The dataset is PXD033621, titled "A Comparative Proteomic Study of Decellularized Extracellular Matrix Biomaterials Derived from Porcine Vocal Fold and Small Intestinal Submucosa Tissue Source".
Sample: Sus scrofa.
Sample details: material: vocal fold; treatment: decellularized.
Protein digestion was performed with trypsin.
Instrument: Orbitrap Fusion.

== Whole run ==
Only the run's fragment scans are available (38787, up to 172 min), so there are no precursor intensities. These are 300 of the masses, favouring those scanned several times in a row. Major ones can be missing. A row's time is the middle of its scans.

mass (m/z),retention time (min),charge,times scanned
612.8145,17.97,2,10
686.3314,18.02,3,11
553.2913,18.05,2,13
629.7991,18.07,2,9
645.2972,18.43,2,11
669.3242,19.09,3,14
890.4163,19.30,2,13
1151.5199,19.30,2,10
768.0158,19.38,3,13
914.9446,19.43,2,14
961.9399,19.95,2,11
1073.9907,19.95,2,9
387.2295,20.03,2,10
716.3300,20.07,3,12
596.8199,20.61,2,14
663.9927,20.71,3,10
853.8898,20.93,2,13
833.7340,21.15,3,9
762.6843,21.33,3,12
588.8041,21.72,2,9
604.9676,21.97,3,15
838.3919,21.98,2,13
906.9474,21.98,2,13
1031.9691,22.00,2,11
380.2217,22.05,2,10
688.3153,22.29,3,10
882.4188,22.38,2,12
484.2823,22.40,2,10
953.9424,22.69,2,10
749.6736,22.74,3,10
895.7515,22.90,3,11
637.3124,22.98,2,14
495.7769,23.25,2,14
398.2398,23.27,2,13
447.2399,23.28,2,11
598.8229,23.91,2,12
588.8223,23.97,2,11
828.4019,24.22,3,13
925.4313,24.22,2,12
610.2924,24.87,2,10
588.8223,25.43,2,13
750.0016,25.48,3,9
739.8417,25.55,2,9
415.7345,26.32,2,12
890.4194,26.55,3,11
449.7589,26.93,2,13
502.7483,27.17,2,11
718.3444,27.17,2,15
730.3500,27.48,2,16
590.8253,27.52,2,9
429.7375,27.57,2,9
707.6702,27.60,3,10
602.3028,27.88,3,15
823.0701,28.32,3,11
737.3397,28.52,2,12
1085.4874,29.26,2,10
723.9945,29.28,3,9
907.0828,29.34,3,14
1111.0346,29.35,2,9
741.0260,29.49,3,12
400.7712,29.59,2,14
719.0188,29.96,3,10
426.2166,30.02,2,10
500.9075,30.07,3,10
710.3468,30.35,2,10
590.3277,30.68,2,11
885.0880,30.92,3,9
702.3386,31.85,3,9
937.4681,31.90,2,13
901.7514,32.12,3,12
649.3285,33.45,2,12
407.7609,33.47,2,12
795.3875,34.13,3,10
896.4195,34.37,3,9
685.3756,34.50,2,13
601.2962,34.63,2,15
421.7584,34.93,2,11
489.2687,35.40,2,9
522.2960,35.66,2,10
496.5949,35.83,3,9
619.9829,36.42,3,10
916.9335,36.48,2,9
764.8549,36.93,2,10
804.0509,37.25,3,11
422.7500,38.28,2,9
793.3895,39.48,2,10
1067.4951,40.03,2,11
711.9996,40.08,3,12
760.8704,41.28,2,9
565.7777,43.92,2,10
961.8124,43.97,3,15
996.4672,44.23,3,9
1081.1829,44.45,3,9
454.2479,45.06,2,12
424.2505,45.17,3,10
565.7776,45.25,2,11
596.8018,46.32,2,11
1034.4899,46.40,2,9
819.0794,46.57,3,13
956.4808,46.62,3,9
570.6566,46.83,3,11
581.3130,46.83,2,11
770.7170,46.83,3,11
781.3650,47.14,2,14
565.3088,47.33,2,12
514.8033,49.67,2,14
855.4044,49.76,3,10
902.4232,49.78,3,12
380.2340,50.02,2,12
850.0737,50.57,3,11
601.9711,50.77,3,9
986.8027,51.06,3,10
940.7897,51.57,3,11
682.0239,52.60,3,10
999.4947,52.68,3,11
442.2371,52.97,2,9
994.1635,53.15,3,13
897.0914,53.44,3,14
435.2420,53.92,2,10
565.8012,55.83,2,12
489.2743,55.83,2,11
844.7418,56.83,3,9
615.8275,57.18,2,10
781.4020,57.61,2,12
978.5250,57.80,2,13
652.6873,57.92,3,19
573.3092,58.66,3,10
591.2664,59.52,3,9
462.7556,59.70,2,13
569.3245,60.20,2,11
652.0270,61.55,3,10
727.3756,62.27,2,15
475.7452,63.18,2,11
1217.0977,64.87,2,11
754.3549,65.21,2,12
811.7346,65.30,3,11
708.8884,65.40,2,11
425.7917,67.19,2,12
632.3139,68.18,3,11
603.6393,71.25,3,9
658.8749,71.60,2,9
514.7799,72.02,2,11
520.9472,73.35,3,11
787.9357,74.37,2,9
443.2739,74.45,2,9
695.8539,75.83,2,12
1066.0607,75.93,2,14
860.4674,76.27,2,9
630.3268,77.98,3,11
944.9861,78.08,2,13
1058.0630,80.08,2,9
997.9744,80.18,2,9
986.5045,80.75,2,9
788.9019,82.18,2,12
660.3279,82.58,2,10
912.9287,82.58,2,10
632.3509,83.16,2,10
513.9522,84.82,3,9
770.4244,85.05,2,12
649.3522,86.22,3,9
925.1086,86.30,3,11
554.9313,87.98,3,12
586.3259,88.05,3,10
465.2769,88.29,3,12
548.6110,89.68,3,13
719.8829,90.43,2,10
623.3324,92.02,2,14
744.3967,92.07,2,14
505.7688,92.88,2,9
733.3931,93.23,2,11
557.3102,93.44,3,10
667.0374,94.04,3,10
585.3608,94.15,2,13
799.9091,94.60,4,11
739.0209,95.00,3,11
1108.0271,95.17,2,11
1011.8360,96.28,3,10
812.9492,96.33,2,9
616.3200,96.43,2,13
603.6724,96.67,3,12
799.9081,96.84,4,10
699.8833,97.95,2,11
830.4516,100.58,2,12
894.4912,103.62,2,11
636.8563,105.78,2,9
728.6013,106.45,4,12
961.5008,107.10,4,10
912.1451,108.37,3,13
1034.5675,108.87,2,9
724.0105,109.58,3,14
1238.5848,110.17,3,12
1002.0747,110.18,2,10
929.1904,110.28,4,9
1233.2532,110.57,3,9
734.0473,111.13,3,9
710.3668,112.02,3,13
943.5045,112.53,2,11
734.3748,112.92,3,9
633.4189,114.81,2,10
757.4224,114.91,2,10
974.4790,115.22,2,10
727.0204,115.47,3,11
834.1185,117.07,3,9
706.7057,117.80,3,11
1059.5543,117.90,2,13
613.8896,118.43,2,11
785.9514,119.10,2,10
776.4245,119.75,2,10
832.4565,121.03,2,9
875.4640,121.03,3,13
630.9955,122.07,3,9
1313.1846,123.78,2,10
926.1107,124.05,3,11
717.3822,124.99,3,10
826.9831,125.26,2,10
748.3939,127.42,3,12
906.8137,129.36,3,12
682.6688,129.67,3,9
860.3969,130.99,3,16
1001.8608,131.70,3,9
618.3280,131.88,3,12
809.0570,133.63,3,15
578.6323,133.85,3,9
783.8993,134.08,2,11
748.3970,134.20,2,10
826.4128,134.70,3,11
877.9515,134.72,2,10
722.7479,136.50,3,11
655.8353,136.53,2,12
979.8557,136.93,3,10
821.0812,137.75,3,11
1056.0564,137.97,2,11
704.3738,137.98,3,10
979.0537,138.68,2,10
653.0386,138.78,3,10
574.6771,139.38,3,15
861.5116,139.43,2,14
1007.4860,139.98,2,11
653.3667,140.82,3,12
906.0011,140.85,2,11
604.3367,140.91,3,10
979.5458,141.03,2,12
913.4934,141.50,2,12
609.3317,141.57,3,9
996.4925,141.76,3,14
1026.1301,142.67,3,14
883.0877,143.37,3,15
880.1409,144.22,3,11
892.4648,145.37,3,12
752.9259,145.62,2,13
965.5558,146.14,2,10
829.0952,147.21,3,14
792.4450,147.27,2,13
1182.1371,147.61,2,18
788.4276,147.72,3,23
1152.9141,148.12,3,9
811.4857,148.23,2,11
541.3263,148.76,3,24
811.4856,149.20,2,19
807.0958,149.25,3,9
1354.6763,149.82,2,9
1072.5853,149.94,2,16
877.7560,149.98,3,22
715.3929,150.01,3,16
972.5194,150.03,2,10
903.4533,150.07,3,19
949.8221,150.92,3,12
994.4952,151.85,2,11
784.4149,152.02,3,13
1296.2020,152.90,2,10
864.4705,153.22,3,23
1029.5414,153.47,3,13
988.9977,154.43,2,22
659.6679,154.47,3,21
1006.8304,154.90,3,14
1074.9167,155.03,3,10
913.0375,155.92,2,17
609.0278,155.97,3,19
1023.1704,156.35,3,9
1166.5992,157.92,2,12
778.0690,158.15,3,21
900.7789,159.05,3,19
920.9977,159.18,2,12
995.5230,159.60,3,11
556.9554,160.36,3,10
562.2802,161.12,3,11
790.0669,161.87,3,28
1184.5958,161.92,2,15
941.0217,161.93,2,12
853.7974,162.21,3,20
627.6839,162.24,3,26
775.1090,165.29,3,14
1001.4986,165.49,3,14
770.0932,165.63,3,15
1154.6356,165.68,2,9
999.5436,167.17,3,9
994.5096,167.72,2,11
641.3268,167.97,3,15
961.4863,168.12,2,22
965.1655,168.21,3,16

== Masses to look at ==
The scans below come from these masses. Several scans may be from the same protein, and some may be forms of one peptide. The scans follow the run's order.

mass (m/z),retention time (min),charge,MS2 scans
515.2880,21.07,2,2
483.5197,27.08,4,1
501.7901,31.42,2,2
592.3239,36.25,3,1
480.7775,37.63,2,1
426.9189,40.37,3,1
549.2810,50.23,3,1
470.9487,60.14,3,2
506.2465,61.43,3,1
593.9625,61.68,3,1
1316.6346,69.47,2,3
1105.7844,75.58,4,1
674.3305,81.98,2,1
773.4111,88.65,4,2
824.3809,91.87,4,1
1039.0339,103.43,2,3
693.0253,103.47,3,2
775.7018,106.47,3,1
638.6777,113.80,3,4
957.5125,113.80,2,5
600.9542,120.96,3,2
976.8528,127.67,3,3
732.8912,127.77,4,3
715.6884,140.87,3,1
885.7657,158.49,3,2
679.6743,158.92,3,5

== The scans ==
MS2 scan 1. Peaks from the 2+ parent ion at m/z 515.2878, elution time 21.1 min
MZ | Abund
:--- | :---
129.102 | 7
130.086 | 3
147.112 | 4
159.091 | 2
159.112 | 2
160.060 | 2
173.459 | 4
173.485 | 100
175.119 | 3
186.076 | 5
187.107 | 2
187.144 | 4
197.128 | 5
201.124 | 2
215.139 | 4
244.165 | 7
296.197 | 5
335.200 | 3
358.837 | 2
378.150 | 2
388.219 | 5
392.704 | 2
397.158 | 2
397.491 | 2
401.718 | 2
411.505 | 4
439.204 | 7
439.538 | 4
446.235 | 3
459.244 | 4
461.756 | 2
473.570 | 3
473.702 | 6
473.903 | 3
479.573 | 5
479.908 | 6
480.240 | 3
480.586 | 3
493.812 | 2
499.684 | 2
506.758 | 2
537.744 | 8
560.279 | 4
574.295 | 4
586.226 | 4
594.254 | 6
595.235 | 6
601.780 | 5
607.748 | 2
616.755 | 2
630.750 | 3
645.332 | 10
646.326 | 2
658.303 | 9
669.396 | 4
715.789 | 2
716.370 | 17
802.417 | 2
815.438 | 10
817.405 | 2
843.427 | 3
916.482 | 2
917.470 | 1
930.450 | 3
Rank 1: LTVAAQEAAR
P(correct): 99%
Source protein: Plectin (A0A480IPA8)
Peak assignments: [(716.370, "y(7)"), (815.438, "y(8)"), (645.332, "y(6)"), (197.128, "b(2)-H2O"), (296.197, "b(3)-H2O"), (187.144, "a(2)"), (215.139, "b(2)"), (574.295, "y(5)"), (175.119, "y(1)"), (446.235, "y(4)"), (916.482, "y(9)")]

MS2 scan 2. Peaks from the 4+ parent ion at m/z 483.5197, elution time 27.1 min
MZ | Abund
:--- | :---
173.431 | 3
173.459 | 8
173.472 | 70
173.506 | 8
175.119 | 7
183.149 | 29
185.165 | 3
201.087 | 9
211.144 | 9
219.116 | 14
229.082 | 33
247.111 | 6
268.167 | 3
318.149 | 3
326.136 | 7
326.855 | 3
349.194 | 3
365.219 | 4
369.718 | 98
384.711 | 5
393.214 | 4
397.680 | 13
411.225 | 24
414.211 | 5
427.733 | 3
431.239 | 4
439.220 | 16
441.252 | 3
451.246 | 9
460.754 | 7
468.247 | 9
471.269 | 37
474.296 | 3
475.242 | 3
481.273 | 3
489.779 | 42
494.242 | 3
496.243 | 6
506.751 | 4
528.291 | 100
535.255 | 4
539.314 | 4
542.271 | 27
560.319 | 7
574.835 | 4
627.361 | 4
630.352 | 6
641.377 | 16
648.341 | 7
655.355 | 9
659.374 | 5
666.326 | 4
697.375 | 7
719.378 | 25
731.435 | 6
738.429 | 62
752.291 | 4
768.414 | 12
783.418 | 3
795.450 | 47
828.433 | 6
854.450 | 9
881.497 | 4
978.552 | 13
Rank 1: RQEQIQAVPLAHSQAVR
P(correct): 99%
Source protein: Plectin (A0A480IPA8)
Peak assignments: [(489.779, "y(9)^2+"), (542.271, "b(4)"), (978.552, "y(9)"), (768.414, "y(7)"), (655.355, "b(5)"), (854.450, "b(7)"), (560.319, "y(5)"), (697.375, "y(6)"), (175.119, "y(1)"), (630.352, "y(12)-NH3^2+"), (384.711, "y(7)^2+"), (414.211, "b(3)"), (539.314, "y(10)^2+"), (627.361, "a(5)"), (574.835, "y(11)^2+"), (881.497, "y(8)"), (783.418, "b(6)"), (441.252, "y(8)^2+"), (326.855, "y(9)^3+"), (427.733, "b(7)^2+"), (349.194, "y(6)^2+")]

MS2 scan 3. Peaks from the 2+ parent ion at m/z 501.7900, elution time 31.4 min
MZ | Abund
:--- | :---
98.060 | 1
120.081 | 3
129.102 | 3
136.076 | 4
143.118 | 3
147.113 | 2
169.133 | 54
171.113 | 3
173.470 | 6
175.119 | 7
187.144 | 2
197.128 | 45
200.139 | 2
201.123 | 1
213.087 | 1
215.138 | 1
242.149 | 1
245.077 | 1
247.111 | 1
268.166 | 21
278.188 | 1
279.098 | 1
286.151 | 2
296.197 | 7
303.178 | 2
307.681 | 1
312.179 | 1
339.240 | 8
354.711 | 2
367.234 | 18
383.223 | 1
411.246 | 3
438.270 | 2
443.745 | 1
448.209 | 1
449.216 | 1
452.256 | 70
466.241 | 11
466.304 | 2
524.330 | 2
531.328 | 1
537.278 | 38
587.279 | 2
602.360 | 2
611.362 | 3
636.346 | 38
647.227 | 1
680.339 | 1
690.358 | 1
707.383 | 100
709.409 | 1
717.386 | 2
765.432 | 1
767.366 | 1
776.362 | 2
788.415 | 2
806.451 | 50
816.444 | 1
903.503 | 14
Rank 1: VPVAVAYQR
P(correct): 99%
Source protein: Plectin (A0A480IPA8)
Peak assignments: [(707.383, "y(6)"), (452.256, "y(8)^2+"), (169.133, "a(2)"), (806.451, "y(7)"), (197.128, "b(2)"), (537.278, "y(4)"), (636.346, "y(5)"), (268.166, "internal PVA"), (367.234, "b(4)"), (903.503, "y(8)"), (466.241, "y(3)"), (339.240, "a(4)"), (175.119, "y(1)"), (296.197, "b(3)"), (136.076, "immonium Y"), (171.113, "internal VA"), (143.118, "internal VA-CO"), (303.178, "y(2)"), (466.304, "b(5)"), (438.270, "internal PVAVA"), (286.151, "y(2)-NH3"), (449.216, "y(3)-NH3"), (690.358, "y(6)-NH3"), (278.188, "b(3)-H2O"), (242.149, "internal AVA"), (443.745, "y(8)-NH3^2+")]
Likely interfering peptide: QEYDEAGPSIVHR (3+), giving y(2) 312.179, y(3) 411.246, y(4) 524.330, y(5) 611.362, y(7) 765.432

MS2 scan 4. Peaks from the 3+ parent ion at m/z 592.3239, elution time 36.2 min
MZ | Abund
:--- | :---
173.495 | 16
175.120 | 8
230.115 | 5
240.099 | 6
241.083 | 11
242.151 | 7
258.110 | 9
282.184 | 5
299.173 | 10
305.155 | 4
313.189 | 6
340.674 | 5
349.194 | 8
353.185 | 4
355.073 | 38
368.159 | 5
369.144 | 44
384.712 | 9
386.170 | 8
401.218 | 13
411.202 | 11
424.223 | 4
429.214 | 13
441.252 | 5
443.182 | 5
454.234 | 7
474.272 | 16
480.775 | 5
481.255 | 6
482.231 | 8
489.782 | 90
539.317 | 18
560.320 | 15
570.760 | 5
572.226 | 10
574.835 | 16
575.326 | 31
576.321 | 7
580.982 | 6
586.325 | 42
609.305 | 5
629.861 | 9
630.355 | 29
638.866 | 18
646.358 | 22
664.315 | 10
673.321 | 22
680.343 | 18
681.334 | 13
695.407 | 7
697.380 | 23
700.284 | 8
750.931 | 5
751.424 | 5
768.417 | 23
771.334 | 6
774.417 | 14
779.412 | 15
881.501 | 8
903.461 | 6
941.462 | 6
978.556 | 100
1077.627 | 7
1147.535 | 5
Relative to scan 2, the neutral mass is about 156.10 Da lighter. The peaks in common include scan 2's y(7), y(7)^2+, y(8), y(8)^2+, y(9), y(9)^2+, y(10)^2+ and y(11)^2+. Moved by the same mass: scan 2's b(3) to 258.110 (b(2) here), b(4) to 386.170 (b(3) here).
Rank 1: QEQIQAVPLAHSQAVR
P(correct): 99%
Source protein: Plectin (A0A480IPA8)
Peak assignments: [(978.556, "y(9)"), (489.782, "y(9)^2+"), (369.144, "b(3)-NH3"), (586.325, "precursor-H2O^3+"), (630.355, "y(12)-NH3^2+"), (697.380, "y(6)"), (768.417, "y(7)"), (539.317, "y(10)^2+"), (638.866, "y(12)^2+"), (680.343, "b(6)-H2O"), (574.835, "y(11)^2+"), (779.412, "b(7)-H2O"), (560.320, "y(5)"), (241.083, "b(2)-NH3"), (299.173, "internal QAV"), (258.110, "b(2)"), (384.712, "y(7)^2+"), (629.861, "y(12)-H2O^2+"), (175.120, "y(1)"), (349.194, "y(6)^2+"), (881.501, "y(8)"), (386.170, "b(3)"), (482.231, "b(4)-NH3"), (242.151, "internal QI"), (695.407, "y(13)^2+"), (1077.627, "y(10)"), (240.099, "b(2)-H2O"), (313.189, "internal IQA"), (230.115, "a(2)"), (368.159, "b(3)-H2O"), (441.252, "y(8)^2+"), (480.775, "y(9)-H2O^2+"), (750.931, "y(14)-NH3^2+"), (282.184, "internal PLA"), (609.305, "b(5)-H2O")]

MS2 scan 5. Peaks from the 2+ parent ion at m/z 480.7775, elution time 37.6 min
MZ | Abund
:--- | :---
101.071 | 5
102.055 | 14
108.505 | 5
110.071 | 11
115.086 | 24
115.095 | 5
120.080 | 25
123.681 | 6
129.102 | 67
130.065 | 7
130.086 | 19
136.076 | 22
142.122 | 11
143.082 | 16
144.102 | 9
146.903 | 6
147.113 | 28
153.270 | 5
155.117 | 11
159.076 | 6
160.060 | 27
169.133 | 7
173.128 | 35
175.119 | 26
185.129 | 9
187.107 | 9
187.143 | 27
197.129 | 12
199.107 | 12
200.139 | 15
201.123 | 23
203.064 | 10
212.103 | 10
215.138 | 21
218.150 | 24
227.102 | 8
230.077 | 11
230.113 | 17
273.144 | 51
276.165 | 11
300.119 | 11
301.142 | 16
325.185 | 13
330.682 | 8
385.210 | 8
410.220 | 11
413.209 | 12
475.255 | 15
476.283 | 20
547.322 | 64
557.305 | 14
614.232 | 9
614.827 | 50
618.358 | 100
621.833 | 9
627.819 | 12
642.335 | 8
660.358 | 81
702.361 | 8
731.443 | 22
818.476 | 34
Rank 1: AASLAASLTR
P(correct): 99%
Source protein: Sad1 and UNC84 domain containing 2 (SUN2, A0A8W4FNM2)
Peak assignments: [(618.358, "y(6)"), (547.322, "y(5)"), (818.476, "y(8)"), (175.119, "y(1)"), (115.086, "a(2)"), (731.443, "y(7)"), (476.283, "y(4)"), (230.113, "b(3)"), (143.082, "b(2)"), (325.185, "b(4)-H2O"), (276.165, "y(2)"), (212.103, "b(3)-H2O")]

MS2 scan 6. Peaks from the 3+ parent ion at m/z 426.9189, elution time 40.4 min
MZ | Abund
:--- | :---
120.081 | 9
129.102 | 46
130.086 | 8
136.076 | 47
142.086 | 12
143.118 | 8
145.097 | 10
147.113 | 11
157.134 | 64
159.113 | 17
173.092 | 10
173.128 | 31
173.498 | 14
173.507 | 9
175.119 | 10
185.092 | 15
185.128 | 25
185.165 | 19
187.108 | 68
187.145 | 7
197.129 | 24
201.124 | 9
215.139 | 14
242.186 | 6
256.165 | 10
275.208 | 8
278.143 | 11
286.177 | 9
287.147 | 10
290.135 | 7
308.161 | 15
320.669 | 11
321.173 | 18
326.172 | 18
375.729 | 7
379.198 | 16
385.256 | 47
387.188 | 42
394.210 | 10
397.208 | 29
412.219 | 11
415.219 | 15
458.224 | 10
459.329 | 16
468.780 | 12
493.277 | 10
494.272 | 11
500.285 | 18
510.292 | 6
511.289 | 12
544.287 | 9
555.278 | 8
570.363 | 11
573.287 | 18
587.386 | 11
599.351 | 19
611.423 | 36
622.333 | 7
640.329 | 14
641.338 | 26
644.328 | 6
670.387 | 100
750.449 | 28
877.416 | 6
Rank 1: QTLSVYQALKK
P(correct): 99%
Source protein: Plectin (A0A480IPA8)
Peak assignments: [(136.076, "immonium Y"), (129.102, "y(1)-H2O"), (750.449, "y(6)"), (326.172, "b(3)-NH3"), (459.329, "y(4)"), (511.289, "b(5)-H2O"), (468.780, "y(8)^2+"), (147.113, "y(1)"), (570.363, "y(5)-NH3"), (587.386, "y(5)"), (412.219, "b(4)-H2O"), (130.086, "y(1)-NH3"), (275.208, "y(2)"), (375.729, "y(6)^2+")]

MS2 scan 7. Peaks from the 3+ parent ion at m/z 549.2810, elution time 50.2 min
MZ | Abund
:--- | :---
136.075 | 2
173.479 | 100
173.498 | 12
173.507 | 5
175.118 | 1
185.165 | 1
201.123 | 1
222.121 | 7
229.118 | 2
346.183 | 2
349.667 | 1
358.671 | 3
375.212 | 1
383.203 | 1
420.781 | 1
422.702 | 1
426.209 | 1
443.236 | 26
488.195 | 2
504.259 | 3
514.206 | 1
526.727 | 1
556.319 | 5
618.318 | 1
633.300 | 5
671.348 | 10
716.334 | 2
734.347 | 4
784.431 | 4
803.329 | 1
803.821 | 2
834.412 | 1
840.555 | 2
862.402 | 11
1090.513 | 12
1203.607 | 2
Rank 1: RAFEETQIDIPGGGR
P(correct): 99%
Source protein: Plectin (A0A480IPA8)
Peak assignments: [(443.236, "y(5)"), (1090.513, "b(9)"), (862.402, "b(7)"), (671.348, "y(7)"), (222.121, "y(5)^2+"), (633.300, "b(5)"), (556.319, "y(6)"), (784.431, "y(8)"), (734.347, "b(6)"), (358.671, "b(6)-H2O^2+"), (504.259, "b(4)"), (716.334, "b(6)-H2O"), (346.183, "y(4)"), (488.195, "internal EETQ"), (1203.607, "b(10)"), (229.118, "internal ID"), (422.702, "b(7)-H2O^2+"), (201.123, "internal ID-CO"), (375.212, "b(3)"), (175.118, "y(1)"), (426.209, "y(5)-NH3"), (834.412, "a(7)")]

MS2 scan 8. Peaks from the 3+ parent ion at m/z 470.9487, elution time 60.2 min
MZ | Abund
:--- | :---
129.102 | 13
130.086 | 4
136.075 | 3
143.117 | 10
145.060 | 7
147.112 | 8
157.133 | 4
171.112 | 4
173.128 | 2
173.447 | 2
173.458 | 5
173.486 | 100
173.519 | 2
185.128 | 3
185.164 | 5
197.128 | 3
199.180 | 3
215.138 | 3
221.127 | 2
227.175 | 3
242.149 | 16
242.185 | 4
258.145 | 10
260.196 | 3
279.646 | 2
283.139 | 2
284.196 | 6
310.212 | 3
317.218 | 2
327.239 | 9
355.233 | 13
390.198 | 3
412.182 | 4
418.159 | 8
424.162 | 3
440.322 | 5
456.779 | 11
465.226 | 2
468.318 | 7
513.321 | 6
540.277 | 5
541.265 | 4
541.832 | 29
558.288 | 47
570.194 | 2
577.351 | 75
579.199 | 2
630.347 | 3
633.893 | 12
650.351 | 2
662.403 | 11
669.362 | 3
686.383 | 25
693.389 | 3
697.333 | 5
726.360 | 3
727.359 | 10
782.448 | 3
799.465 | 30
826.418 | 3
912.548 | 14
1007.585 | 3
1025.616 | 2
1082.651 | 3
Rank 1: SGIAGLLLKPANEK
P(correct): 99%
Source protein: Plectin (A0A480IPA8)
Peak assignments: [(577.351, "y(11)^2+"), (558.288, "y(5)"), (799.465, "y(7)"), (541.832, "y(10)^2+"), (686.383, "y(6)"), (242.149, "internal GIA"), (912.548, "y(8)"), (355.233, "internal IAGL"), (129.102, "y(1)-H2O"), (633.893, "y(12)^2+"), (662.403, "y(13)^2+"), (456.779, "y(8)^2+"), (143.117, "internal GI-CO"), (258.145, "b(3)"), (147.112, "y(1)"), (145.060, "b(2)"), (284.196, "internal GLL"), (513.321, "y(9)^2+"), (540.277, "y(5)-H2O"), (242.185, "internal LK"), (157.133, "internal IA-CO"), (412.182, "internal PANE"), (171.112, "internal GI"), (541.265, "y(5)-NH3"), (130.086, "y(1)-NH3"), (1082.651, "y(10)"), (199.180, "internal LL-CO"), (669.362, "y(6)-NH3"), (185.128, "internal IA"), (390.198, "y(3)"), (227.175, "internal LL"), (283.139, "internal PAN"), (279.646, "y(5)^2+")]

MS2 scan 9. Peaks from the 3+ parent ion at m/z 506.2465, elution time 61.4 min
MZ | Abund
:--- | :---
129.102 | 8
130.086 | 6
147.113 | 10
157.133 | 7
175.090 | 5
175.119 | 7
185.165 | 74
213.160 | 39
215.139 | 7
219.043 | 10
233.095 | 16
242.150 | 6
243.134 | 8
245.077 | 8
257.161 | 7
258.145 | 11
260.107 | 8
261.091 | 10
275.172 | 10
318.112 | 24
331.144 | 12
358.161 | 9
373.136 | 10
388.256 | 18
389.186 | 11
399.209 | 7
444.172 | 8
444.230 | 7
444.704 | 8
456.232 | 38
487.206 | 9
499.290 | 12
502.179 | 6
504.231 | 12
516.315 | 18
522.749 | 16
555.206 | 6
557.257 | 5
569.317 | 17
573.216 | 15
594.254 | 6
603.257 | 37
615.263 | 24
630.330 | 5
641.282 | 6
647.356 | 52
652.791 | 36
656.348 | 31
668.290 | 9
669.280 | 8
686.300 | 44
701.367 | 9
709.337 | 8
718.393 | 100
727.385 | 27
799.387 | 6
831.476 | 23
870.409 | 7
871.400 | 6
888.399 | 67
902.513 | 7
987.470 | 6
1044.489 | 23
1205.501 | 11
Rank 1: VLVC[Carboxymethyl]GVC[Carboxymethyl]ASLGSHR
P(correct): 99%
Source protein: Tripartite motif-containing protein 72 (MG53, A0A1W6R2B4)
Peak assignments: [(185.165, "a(2)"), (888.399, "y(8)"), (213.160, "b(2)"), (456.232, "y(4)"), (603.257, "y(11)^2+"), (652.791, "y(12)^2+"), (656.348, "y(6)"), (727.385, "y(7)"), (318.112, "internal VC[Carboxymethyl]G"), (1044.489, "y(10)"), (569.317, "y(5)"), (522.749, "y(10)^2+"), (233.095, "internal VC[Carboxymethyl]-CO"), (258.145, "internal SLG"), (1205.501, "y(11)"), (219.043, "internal C[Carboxymethyl]G"), (261.091, "internal VC[Carboxymethyl]"), (444.704, "y(8)^2+"), (709.337, "y(13)^2+"), (175.119, "y(1)"), (399.209, "y(3)"), (594.254, "y(11)-H2O^2+"), (987.470, "y(9)")]
Likely interfering peptide: IEDEQALAMQLQK (3+), giving y(1) 147.113, b(2) 243.134, y(2) 275.172, b(3) 358.161, y(3) 388.256, b(4) 487.206, y(4) 516.315, b(5) 615.263, y(5) 647.356, b(6) 686.300, y(6) 718.393, b(7) 799.387, y(7) 831.476, y(8) 902.513

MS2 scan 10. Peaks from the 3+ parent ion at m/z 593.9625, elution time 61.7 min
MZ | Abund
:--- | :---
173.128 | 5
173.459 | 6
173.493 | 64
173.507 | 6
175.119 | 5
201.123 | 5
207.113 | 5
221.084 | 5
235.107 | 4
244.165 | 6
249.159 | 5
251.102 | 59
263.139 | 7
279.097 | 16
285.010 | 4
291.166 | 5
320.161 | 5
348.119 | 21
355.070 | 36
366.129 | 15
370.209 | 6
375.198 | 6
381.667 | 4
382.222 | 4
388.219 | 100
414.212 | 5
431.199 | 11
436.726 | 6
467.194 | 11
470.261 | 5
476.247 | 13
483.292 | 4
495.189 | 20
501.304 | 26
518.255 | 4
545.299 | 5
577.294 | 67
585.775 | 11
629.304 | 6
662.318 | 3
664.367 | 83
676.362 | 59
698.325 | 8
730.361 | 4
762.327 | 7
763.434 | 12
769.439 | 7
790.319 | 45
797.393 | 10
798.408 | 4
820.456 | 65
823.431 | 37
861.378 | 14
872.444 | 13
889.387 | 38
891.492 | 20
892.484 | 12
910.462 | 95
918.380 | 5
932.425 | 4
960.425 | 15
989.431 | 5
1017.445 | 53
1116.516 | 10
Rank 1: YLHGTGC[Carboxymethyl]VAGVYLPGSK
P(correct): 99%
Source protein: Plectin (A0A480IPA8)
Peak assignments: [(388.219, "y(4)"), (664.367, "y(6)"), (820.456, "y(8)"), (1017.445, "b(10)"), (790.319, "b(7)"), (889.387, "b(8)"), (501.304, "y(5)"), (891.492, "y(9)"), (960.425, "b(9)"), (763.434, "y(7)"), (1116.516, "b(11)"), (263.139, "internal VY"), (762.327, "a(7)"), (370.209, "y(4)-H2O"), (629.304, "b(6)"), (249.159, "a(2)"), (414.212, "b(3)"), (320.161, "internal GVY"), (291.166, "y(3)"), (483.292, "y(5)-H2O"), (382.222, "y(7)^2+"), (932.425, "a(9)")]

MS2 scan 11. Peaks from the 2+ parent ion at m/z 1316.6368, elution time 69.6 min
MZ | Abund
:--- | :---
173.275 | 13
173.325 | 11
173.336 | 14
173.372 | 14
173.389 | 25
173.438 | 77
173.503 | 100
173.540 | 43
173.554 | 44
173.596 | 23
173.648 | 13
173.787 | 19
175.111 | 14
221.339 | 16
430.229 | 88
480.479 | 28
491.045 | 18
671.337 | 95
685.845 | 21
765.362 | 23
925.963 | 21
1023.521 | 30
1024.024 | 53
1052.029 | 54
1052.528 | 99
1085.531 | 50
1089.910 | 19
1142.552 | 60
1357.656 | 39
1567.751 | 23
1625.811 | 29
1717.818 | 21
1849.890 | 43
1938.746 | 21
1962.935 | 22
Rank 1: none found

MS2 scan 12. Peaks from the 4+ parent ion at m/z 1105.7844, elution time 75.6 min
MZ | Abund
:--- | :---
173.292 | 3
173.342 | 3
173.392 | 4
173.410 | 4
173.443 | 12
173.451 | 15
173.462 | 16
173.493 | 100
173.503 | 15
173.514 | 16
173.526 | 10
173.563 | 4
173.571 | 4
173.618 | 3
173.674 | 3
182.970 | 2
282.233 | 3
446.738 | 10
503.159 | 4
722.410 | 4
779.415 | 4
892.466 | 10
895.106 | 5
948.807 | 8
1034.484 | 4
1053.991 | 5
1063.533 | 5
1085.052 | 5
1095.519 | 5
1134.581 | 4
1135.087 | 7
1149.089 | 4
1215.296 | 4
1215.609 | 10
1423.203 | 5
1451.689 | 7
Rank 1: unidentified

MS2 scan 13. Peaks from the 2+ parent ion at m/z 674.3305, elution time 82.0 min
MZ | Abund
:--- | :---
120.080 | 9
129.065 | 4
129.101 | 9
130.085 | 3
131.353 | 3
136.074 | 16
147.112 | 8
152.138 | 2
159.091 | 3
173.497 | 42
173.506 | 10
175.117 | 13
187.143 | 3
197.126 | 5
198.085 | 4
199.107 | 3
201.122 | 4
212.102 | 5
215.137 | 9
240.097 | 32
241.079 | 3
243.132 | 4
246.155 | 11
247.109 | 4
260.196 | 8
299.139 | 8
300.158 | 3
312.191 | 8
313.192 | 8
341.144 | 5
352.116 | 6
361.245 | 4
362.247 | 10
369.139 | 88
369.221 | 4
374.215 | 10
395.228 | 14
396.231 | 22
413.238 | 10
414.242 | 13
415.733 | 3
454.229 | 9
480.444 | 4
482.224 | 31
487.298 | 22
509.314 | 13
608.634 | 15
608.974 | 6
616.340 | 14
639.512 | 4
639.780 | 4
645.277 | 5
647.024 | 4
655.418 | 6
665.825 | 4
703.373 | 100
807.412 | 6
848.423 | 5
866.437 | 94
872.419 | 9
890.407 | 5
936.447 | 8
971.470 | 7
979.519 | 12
Rank 1: [Gln->pyro-Glu]-QQELYSELQAR
P(correct): 99%
Source protein: Plectin (A0A480IPA8)
Peak assignments: [(703.373, "y(6)"), (866.437, "y(7)"), (369.139, "b(3)"), (240.097, "b(2)"), (482.224, "b(4)"), (487.298, "y(4)"), (136.074, "immonium Y"), (616.340, "y(5)"), (175.117, "y(1)"), (979.519, "y(8)"), (246.155, "y(2)"), (374.215, "y(3)"), (454.229, "a(4)"), (215.137, "internal EL-CO"), (352.116, "b(3)-NH3"), (341.144, "a(3)"), (212.102, "a(2)"), (848.423, "y(7)-H2O"), (243.132, "internal EL"), (300.158, "y(5)-NH3^2+")]

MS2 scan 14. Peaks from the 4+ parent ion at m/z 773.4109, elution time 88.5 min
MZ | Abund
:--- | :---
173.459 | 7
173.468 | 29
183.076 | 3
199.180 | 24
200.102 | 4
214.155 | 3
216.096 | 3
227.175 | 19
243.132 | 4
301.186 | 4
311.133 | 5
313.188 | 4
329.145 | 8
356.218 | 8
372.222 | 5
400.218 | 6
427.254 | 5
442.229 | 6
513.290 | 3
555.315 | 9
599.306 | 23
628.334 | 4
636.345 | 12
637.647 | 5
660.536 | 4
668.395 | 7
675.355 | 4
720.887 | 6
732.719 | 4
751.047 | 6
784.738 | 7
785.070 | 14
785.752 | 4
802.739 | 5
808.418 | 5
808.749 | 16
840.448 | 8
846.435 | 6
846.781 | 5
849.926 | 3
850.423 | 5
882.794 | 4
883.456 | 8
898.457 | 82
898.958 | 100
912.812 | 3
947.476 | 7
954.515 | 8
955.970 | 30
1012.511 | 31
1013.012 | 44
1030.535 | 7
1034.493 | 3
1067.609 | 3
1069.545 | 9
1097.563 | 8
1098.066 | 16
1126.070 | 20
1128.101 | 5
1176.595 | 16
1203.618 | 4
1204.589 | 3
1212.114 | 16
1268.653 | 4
Rank 1: LLEAQIATGGIIDPEESHRLPVDVAYQR
P(correct): 99%
Source protein: Plectin (A0A480IPA8)
Peak assignments: [(898.958, "y(15)^2+ isotope"), (898.457, "y(15)^2+"), (1013.012, "y(17)^2+ isotope"), (1012.511, "y(17)^2+"), (955.970, "y(16)^2+"), (199.180, "a(2)"), (599.306, "y(15)^3+"), (1126.070, "y(20)^2+"), (227.175, "b(2)"), (1176.595, "y(21)^2+"), (1098.066, "y(19)^2+ isotope"), (1212.114, "y(22)^2+"), (785.070, "y(21)^3+ isotope"), (636.345, "y(5)"), (555.315, "b(5)"), (954.515, "b(10)"), (356.218, "b(3)"), (329.145, "internal EAQ"), (1097.563, "y(19)^2+"), (784.738, "y(21)^3+"), (668.395, "b(6)"), (720.887, "y(12)^2+"), (751.047, "y(20)^3+"), (442.229, "internal LEAQ"), (311.133, "internal EAQ-H2O"), (808.418, "y(22)^3+"), (850.423, "y(14)^2+ isotope"), (427.254, "b(4)"), (637.647, "y(16)^3+"), (313.188, "internal AQI"), (1203.618, "y(22)-NH3^2+"), (200.102, "internal AQ"), (1268.653, "y(23)^2+"), (243.132, "internal LE"), (1067.609, "b(11)"), (849.926, "y(14)^2+"), (216.096, "internal TGG")]

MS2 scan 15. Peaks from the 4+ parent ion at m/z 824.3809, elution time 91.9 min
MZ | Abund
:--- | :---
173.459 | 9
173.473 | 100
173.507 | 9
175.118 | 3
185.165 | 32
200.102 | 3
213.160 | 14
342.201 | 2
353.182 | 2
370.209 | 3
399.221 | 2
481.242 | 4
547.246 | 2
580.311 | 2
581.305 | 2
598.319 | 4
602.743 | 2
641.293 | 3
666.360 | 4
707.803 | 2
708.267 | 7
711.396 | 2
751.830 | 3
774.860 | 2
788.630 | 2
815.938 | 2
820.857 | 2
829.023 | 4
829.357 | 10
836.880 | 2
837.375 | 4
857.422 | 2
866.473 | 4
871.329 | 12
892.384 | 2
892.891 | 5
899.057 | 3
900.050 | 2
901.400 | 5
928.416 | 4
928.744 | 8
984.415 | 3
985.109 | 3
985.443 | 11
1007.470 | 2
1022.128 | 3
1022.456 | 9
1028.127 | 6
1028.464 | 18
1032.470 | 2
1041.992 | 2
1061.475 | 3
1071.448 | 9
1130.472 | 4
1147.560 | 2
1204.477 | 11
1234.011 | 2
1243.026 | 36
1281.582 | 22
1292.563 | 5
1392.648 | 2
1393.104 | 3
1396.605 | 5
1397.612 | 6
Rank 1: LVEGLAQVPQGHC[Carboxymethyl]EEHLDPLSIYC[Carboxymethyl]EQDR
P(correct): 99%
Source protein: Tripartite motif-containing protein 72 (MG53, A0A1W6R2B4)
Peak assignments: [(1243.026, "y(20)^2+"), (185.165, "a(2)"), (1281.582, "y(10)"), (1028.464, "y(26)^3+ isotope"), (213.160, "b(2)"), (871.329, "y(6)"), (829.357, "y(20)^3+ isotope"), (1071.448, "y(8)"), (928.744, "y(23)^3+ isotope"), (708.267, "y(5)"), (1397.612, "y(11) isotope"), (1028.127, "y(26)^3+"), (1396.605, "y(11)"), (1292.563, "y(21)^2+"), (829.023, "y(20)^3+"), (928.416, "y(23)^3+"), (1130.472, "y(18)^2+"), (984.415, "y(7)"), (200.102, "internal AQ"), (370.209, "internal GLAQ"), (985.109, "y(25)^3+"), (641.293, "y(10)^2+"), (175.118, "y(1)"), (547.246, "y(4)"), (1234.011, "y(20)-H2O^2+"), (1007.470, "b(18)^2+"), (711.396, "b(7)"), (399.221, "b(4)"), (1147.560, "b(21)-NH3^2+"), (342.201, "b(3)")]

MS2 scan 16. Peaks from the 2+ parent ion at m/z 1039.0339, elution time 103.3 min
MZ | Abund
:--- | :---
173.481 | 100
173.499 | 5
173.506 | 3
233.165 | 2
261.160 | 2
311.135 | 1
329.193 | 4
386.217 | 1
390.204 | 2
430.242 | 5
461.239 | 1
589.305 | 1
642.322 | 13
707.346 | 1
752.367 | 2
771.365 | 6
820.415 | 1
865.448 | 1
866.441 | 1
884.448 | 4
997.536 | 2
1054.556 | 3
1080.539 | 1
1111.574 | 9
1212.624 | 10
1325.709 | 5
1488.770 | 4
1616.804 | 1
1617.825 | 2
Rank 1: FLEAQYLTGGLIEPDTPGR
P(correct): 99%
Source protein: Plectin (A0A480IPA8)
Peak assignments: [(642.322, "y(6)"), (1212.624, "y(12)"), (1111.574, "y(11)"), (771.365, "y(7)"), (1325.709, "y(13)"), (430.242, "y(4)"), (884.448, "y(8)"), (329.193, "y(3)"), (1488.770, "y(14)"), (1054.556, "y(10)"), (233.165, "a(2)"), (261.160, "b(2)"), (752.367, "b(6)"), (390.204, "b(3)"), (997.536, "y(9)"), (589.305, "b(5)"), (1080.539, "b(10)"), (866.441, "y(8)-H2O"), (461.239, "b(4)"), (865.448, "b(7)")]

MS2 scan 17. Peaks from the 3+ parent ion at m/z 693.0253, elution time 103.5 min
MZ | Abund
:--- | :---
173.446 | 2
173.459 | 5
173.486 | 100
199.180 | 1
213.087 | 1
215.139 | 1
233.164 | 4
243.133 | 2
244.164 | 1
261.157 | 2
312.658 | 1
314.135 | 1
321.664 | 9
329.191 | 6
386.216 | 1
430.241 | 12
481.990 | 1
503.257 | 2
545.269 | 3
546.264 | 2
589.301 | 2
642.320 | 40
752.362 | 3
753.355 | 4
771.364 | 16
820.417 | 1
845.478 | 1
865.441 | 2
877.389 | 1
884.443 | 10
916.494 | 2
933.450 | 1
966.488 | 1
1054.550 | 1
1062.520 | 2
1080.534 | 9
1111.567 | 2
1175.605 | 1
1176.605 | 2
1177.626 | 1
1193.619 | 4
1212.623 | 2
Same neutral mass as scan 16, at another charge and at about the same time. Recurring here: scan 16's y(3), y(4), y(6), y(7), y(8), y(10), y(11) and y(12).
Rank 1: FLEAQYLTGGLIEPDTPGR
P(correct): 99%
Source protein: Plectin (A0A480IPA8)
Peak assignments: [(642.320, "y(6)"), (771.364, "y(7)"), (430.241, "y(4)"), (884.443, "y(8)"), (1080.534, "b(10)"), (321.664, "y(6)^2+"), (329.191, "y(3)"), (1193.619, "b(11)"), (753.355, "y(7)-H2O"), (233.164, "a(2)"), (545.269, "y(5)"), (752.362, "b(6)"), (1062.520, "b(10)-H2O"), (243.133, "internal LE"), (1111.567, "y(11)"), (865.441, "b(7)"), (589.301, "b(5)"), (1176.605, "b(11)-NH3"), (1212.623, "y(12)"), (261.157, "b(2)"), (215.139, "internal LT"), (1175.605, "b(11)-H2O"), (213.087, "internal PD"), (312.658, "y(6)-H2O^2+"), (966.488, "b(8)"), (314.135, "internal PDT"), (1054.550, "y(10)")]

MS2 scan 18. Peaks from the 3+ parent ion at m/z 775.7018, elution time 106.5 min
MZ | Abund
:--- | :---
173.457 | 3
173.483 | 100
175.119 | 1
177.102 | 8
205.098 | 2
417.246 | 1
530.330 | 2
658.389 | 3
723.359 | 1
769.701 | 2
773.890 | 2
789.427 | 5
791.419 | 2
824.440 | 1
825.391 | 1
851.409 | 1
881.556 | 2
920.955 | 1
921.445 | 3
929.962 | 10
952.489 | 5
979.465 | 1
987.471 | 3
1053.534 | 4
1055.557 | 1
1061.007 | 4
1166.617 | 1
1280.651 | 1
Rank 1: GFFDPNTHENLTYMQLLER
P(correct): 99%
Source protein: Plectin (A0A480IPA8)
Peak assignments: [(929.962, "y(15)^2+"), (177.102, "a(2)"), (789.427, "y(6)"), (952.489, "y(7)"), (1053.534, "y(8)"), (1061.007, "y(17)^2+"), (658.389, "y(5)"), (921.445, "y(15)-NH3^2+"), (987.471, "y(16)^2+"), (769.701, "precursor-H2O^3+"), (773.890, "y(12)^2+"), (530.330, "y(4)"), (205.098, "b(2)"), (1280.651, "y(10)"), (417.246, "y(3)"), (920.955, "y(15)-H2O^2+"), (1166.617, "y(9)"), (175.119, "y(1)")]

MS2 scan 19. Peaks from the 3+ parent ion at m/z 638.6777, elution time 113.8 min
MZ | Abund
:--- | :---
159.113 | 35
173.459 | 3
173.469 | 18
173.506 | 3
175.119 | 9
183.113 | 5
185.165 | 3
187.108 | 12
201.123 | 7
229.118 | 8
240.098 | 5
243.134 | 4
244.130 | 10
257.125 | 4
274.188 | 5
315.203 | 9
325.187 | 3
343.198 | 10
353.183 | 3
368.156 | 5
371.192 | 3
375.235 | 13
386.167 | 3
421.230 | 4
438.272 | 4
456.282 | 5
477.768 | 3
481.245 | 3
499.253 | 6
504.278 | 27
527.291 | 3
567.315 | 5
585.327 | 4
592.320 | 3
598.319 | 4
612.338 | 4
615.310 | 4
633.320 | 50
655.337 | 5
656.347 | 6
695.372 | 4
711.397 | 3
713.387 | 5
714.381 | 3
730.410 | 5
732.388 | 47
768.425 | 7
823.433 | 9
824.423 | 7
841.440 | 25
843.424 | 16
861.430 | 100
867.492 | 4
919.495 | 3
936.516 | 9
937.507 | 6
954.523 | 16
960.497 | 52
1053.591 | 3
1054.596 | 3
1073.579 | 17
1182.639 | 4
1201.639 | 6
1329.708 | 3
Rank 1: SVGVLEQQLVEVEETVR
P(correct): 99%
Source protein: Tripartite motif-containing protein 72 (MG53, A0A1W6R2B4)
Peak assignments: [(861.430, "y(7)"), (960.497, "y(8)"), (633.320, "y(5)"), (732.388, "y(6)"), (159.113, "a(2)"), (504.278, "y(4)"), (841.440, "b(8)"), (1073.579, "y(9)"), (954.523, "b(9)"), (843.424, "y(7)-H2O"), (375.235, "y(3)"), (187.108, "b(2)"), (244.130, "b(3)"), (343.198, "b(4)"), (936.516, "b(9)-H2O"), (823.433, "b(8)-H2O"), (315.203, "a(4)"), (175.119, "y(1)"), (229.118, "internal VE"), (824.423, "b(8)-NH3"), (201.123, "internal TV"), (656.347, "y(11)-H2O^2+"), (937.507, "b(9)-NH3"), (499.253, "internal LEQQ"), (1201.639, "y(10)"), (183.113, "internal TV-H2O"), (456.282, "b(5)"), (713.387, "b(7)"), (567.315, "b(6)-H2O"), (368.156, "internal EQQ-H2O"), (274.188, "y(2)"), (585.327, "b(6)"), (1182.639, "b(11)"), (615.310, "y(5)-H2O"), (438.272, "b(5)-H2O"), (243.134, "internal LE"), (695.372, "b(7)-H2O"), (257.125, "internal QQ"), (325.187, "b(4)-H2O"), (1054.596, "b(10) isotope"), (371.192, "internal LEQ"), (592.320, "y(10)-H2O^2+"), (1053.591, "b(10)"), (714.381, "y(6)-H2O"), (386.167, "internal EQQ"), (353.183, "internal LEQ-H2O"), (1329.708, "y(11)")]

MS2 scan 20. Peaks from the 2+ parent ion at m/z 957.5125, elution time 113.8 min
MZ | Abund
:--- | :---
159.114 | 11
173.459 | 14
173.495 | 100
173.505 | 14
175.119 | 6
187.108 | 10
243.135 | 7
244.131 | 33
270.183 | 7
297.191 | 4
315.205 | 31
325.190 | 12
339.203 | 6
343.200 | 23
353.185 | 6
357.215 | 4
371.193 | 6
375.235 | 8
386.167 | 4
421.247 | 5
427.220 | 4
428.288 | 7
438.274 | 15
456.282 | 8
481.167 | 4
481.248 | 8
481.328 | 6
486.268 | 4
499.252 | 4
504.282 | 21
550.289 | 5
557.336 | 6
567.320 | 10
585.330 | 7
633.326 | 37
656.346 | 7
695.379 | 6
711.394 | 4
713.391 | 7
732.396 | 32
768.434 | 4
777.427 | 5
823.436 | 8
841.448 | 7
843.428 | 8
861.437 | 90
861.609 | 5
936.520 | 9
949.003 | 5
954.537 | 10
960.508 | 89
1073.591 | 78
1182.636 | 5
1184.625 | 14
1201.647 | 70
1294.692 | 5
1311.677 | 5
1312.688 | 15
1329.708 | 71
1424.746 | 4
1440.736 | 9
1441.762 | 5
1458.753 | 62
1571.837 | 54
The same neutral mass as scan 19, in a different charge state and at about the same time. The peaks in common include scan 19's y(4), y(5), y(6), y(7), y(8), y(9), y(10) and y(11).
Rank 1: SVGVLEQQLVEVEETVR
P(correct): 99%
Source protein: Tripartite motif-containing protein 72 (MG53, A0A1W6R2B4)
Peak assignments: [(861.437, "y(7)"), (960.508, "y(8)"), (1073.591, "y(9)"), (1329.708, "y(11)"), (1201.647, "y(10)"), (1458.753, "y(12)"), (1571.837, "y(13)"), (633.326, "y(5)"), (244.131, "b(3)"), (732.396, "y(6)"), (315.205, "a(4)"), (343.200, "b(4)"), (504.282, "y(4)"), (438.274, "b(5)-H2O"), (1312.688, "y(11)-NH3"), (1184.625, "y(10)-NH3"), (325.190, "b(4)-H2O"), (159.114, "a(2)"), (954.537, "b(9)"), (567.320, "b(6)-H2O"), (187.108, "b(2)"), (936.520, "b(9)-H2O"), (1440.736, "y(12)-H2O"), (823.436, "b(8)-H2O"), (843.428, "y(7)-H2O"), (375.235, "y(3)"), (456.282, "b(5)"), (428.288, "a(5)"), (713.391, "b(7)"), (243.135, "internal LE"), (656.346, "y(11)-H2O^2+"), (270.183, "internal GVL"), (841.448, "b(8)"), (585.330, "b(6)"), (371.193, "internal LEQ"), (695.379, "b(7)-H2O"), (353.185, "internal LEQ-H2O"), (557.336, "a(6)"), (175.119, "y(1)"), (1182.636, "b(11)"), (949.003, "precursor-NH3^2+"), (777.427, "y(13)-H2O^2+"), (499.252, "internal LEQQ"), (386.167, "internal EQQ"), (486.268, "y(4)-H2O")]

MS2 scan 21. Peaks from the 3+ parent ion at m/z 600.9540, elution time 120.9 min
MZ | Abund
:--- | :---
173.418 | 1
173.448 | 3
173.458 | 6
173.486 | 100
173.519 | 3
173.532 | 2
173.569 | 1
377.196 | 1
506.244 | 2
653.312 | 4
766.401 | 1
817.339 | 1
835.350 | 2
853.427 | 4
Rank 1: DPYTEQTISLFEAMR
P(correct): 90%
Source protein: Plectin (A0A480IPA8)
Peak assignments: [(853.427, "y(7)"), (653.312, "y(5)"), (835.350, "b(7)"), (506.244, "y(4)"), (766.401, "y(6)"), (817.339, "b(7)-H2O"), (377.196, "y(3)")]

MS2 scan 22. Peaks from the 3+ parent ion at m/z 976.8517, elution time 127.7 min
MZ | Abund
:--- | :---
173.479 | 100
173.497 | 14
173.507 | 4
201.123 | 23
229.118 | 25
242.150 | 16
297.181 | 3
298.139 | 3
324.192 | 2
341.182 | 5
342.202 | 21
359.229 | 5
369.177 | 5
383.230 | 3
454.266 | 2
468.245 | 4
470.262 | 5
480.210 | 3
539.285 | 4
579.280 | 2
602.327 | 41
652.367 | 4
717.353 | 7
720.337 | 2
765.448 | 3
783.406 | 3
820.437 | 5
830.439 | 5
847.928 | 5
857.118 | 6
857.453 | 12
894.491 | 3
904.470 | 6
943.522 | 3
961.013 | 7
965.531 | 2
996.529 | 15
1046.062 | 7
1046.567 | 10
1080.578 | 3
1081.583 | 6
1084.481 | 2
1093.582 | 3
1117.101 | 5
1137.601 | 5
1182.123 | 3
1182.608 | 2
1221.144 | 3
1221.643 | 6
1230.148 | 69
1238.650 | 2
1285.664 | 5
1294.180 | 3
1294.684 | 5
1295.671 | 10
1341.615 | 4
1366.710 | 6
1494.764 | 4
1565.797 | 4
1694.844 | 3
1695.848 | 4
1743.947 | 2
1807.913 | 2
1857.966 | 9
Rank 1: DLLQPEAAVALLEAQAGTGHIIDPATSAR
P(correct): 99%
Source protein: Plectin (A0A480IPA8)
Peak assignments: [(1230.148, "y(25)^2+"), (602.327, "y(6)"), (229.118, "b(2)"), (201.123, "a(2)"), (342.202, "b(3)"), (242.150, "internal LQ"), (996.529, "y(20)^2+"), (1046.567, "y(21)^2+ isotope"), (1295.671, "y(13)"), (1046.062, "y(21)^2+"), (961.013, "y(19)^2+"), (717.353, "y(7)"), (1366.710, "y(14)"), (1081.583, "y(22)^2+"), (1221.643, "y(25)-H2O^2+ isotope"), (904.470, "y(18)^2+"), (830.439, "y(8)"), (470.262, "b(4)"), (1285.664, "y(26)-NH3^2+"), (1137.601, "y(11)"), (847.928, "y(17)^2+"), (369.177, "internal PEAA"), (1117.101, "y(23)^2+"), (1294.684, "y(26)^2+ isotope"), (1565.797, "y(16)"), (468.245, "internal LQPE"), (539.285, "internal PEAAVA"), (1695.848, "y(17) isotope"), (1494.764, "y(15)"), (1694.844, "y(17)"), (943.522, "y(9)"), (1221.144, "y(25)-H2O^2+"), (783.406, "y(16)^2+"), (298.139, "internal PEA"), (1080.578, "y(10)"), (1294.180, "y(26)^2+"), (1238.650, "y(12)"), (324.192, "b(3)-H2O")]

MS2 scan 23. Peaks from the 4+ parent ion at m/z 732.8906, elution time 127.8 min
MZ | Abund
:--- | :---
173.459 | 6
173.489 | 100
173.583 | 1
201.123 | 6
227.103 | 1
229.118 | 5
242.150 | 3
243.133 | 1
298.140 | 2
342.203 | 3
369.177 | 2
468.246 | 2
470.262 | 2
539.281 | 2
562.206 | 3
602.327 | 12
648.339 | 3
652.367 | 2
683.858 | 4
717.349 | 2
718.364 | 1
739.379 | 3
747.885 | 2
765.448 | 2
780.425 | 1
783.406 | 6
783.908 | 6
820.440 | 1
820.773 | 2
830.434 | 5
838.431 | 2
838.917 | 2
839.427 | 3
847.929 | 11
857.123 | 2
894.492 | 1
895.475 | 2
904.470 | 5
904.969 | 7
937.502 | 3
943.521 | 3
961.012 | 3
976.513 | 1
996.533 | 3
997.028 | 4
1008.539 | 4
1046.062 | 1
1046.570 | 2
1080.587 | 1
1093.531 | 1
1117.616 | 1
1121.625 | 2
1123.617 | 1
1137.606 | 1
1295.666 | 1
Same neutral mass as scan 22, at another charge and at about the same time. Recurring here: scan 22's y(11), y(13), y(16)^2+, y(17)^2+, y(18)^2+, y(19)^2+, y(20)^2+ and y(21)^2+.
Rank 1: DLLQPEAAVALLEAQAGTGHIIDPATSAR
P(correct): 99%
Source protein: Plectin (A0A480IPA8)
Peak assignments: [(602.327, "y(6)"), (847.929, "y(17)^2+"), (904.969, "y(18)^2+ isotope"), (783.908, "y(16)^2+ isotope"), (201.123, "a(2)"), (783.406, "y(16)^2+"), (904.470, "y(18)^2+"), (229.118, "b(2)"), (830.434, "y(8)"), (997.028, "y(20)^2+ isotope"), (683.858, "y(14)^2+"), (1008.539, "b(10)"), (648.339, "y(13)^2+"), (961.012, "y(19)^2+"), (739.379, "y(15)-NH3^2+"), (342.203, "b(3)"), (242.150, "internal AAV"), (937.502, "b(9)"), (996.533, "y(20)^2+"), (943.521, "y(9)"), (838.431, "b(8)"), (820.773, "y(25)^3+ isotope"), (470.262, "b(4)"), (1046.570, "y(21)^2+ isotope"), (747.885, "y(15)^2+"), (717.349, "y(7)"), (468.246, "internal LQPE"), (298.140, "internal PEA"), (369.177, "internal PEAA"), (838.917, "y(17)-H2O^2+"), (1121.625, "b(11)"), (539.281, "internal PEAAVA"), (1137.606, "y(11)"), (1080.587, "y(10)"), (1046.062, "y(21)^2+"), (820.440, "y(25)^3+"), (1295.666, "y(13)")]

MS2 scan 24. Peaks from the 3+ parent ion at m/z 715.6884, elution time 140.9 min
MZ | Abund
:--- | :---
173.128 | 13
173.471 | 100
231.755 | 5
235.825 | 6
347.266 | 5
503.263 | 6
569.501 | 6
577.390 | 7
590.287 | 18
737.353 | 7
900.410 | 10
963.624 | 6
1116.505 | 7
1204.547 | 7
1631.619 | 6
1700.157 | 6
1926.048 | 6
Rank 1: TVTVWELISSEYFSAEQR
P(correct): 90%
Source protein: Plectin (A0A480IPA8)
Peak assignments: [(590.287, "y(5)"), (173.128, "a(2)"), (900.410, "y(7)"), (737.353, "y(6)"), (1116.505, "y(9)"), (503.263, "y(4)")]

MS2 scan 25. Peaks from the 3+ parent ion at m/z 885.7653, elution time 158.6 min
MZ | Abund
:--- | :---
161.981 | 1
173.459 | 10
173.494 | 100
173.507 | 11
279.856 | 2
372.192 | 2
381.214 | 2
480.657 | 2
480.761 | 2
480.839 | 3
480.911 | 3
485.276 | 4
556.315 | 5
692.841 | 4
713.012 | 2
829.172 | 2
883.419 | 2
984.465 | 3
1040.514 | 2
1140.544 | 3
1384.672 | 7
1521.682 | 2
Rank 1: [Gln->pyro-Glu]-QFLLAAEATDDIPFGVTSNSDVFSK
P(correct): 90%
Source protein: Protein disulfide-isomerase (A0A8D0VI39)
Peak assignments: [(1384.672, "y(13)"), (556.315, "b(5)"), (692.841, "y(13)^2+"), (485.276, "b(4)"), (984.465, "y(9)"), (1140.544, "y(11)"), (372.192, "b(3)"), (381.214, "y(3)"), (883.419, "y(8)")]

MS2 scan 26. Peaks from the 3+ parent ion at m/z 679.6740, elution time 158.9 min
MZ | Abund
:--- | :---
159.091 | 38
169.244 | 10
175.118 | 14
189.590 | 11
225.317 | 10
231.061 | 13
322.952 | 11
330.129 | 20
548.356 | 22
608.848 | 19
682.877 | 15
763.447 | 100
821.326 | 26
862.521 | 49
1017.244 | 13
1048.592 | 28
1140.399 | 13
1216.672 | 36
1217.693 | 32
Rank 1: DDVESQFPAWVSQFLLR
P(correct): 99%
Source protein: Sad1 and UNC84 domain containing 2 (SUN2, A0A8W4FNM2)
Peak assignments: [(763.447, "y(6)"), (862.521, "y(7)"), (159.091, "immonium W"), (1216.672, "y(10)"), (1048.592, "y(8)"), (821.326, "b(7)"), (548.356, "y(4)"), (330.129, "b(3)"), (608.848, "y(10)^2+"), (175.118, "y(1)"), (231.061, "b(2)")]

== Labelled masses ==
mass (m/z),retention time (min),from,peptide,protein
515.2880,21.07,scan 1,LTVAAQEAAR,Plectin (A0A480IPA8)
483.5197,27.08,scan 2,RQEQIQAVPLAHSQAVR,Plectin (A0A480IPA8)
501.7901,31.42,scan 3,VPVAVAYQR,Plectin (A0A480IPA8)
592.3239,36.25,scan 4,QEQIQAVPLAHSQAVR,Plectin (A0A480IPA8)
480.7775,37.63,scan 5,AASLAASLTR,SUN2
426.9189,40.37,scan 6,QTLSVYQALKK,Plectin (A0A480IPA8)
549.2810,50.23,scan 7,RAFEETQIDIPGGGR,Plectin (A0A480IPA8)
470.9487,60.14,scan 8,SGIAGLLLKPANEK,Plectin (A0A480IPA8)
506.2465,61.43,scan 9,VLVC[Carboxymethyl]GVC[Carboxymethyl]ASLGSHR,MG53
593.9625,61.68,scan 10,YLHGTGC[Carboxymethyl]VAGVYLPGSK,Plectin (A0A480IPA8)
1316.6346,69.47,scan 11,unlabelled,-
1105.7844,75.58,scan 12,unlabelled,-
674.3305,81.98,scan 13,[Gln->pyro-Glu]-QQELYSELQAR,Plectin (A0A480IPA8)
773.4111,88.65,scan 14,LLEAQIATGGIIDPEESHRLPVDVAYQR,Plectin (A0A480IPA8)
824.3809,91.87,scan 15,LVEGLAQVPQGHC[Carboxymethyl]EEHLDPLSIYC[Carboxymethyl]EQDR,MG53
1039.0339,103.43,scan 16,FLEAQYLTGGLIEPDTPGR,Plectin (A0A480IPA8)
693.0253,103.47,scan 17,FLEAQYLTGGLIEPDTPGR,Plectin (A0A480IPA8)
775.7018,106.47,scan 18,GFFDPNTHENLTYMQLLER,Plectin (A0A480IPA8)
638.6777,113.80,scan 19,SVGVLEQQLVEVEETVR,MG53
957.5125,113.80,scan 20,SVGVLEQQLVEVEETVR,MG53
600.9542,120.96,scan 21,DPYTEQTISLFEAMR,Plectin (A0A480IPA8)
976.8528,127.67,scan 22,DLLQPEAAVALLEAQAGTGHIIDPATSAR,Plectin (A0A480IPA8)
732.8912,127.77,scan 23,DLLQPEAAVALLEAQAGTGHIIDPATSAR,Plectin (A0A480IPA8)
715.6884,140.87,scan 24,TVTVWELISSEYFSAEQR,Plectin (A0A480IPA8)
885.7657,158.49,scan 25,[Gln->pyro-Glu]-QFLLAAEATDDIPFGVTSNSDVFSK,Protein disulfide-isomerase (A0A8D0VI39)
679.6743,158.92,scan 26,DDVESQFPAWVSQFLLR,SUN2

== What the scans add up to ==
- Scans 1, 2, 3, 4, 6, 7, 8, 10, 13, 14, 16, 17, 18, 21, 22, 23 and 24: 15 peptides of Plectin (A0A480IPA8). These scans cover residues 1213-1229, 2267-2276, 2680-2693, 2808-2816, 2836-2854, 3031-3059, 3205-3215, 3234-3251, 3549-3563, 3669-3696, 3757-3771, 4026-4053 and 4371-4389 of its 4531 residues.
- Scans 5 and 26: 2 peptides of Sad1 and UNC84 domain containing 2 (SUN2, A0A8W4FNM2). These scans cover residues 85-94 and 485-501 of its 751 residues.
- Scans 9, 15, 19 and 20: 3 peptides of Tripartite motif-containing protein 72 (MG53, A0A1W6R2B4). These scans cover residues 74-115 and 150-166 of its 478 residues.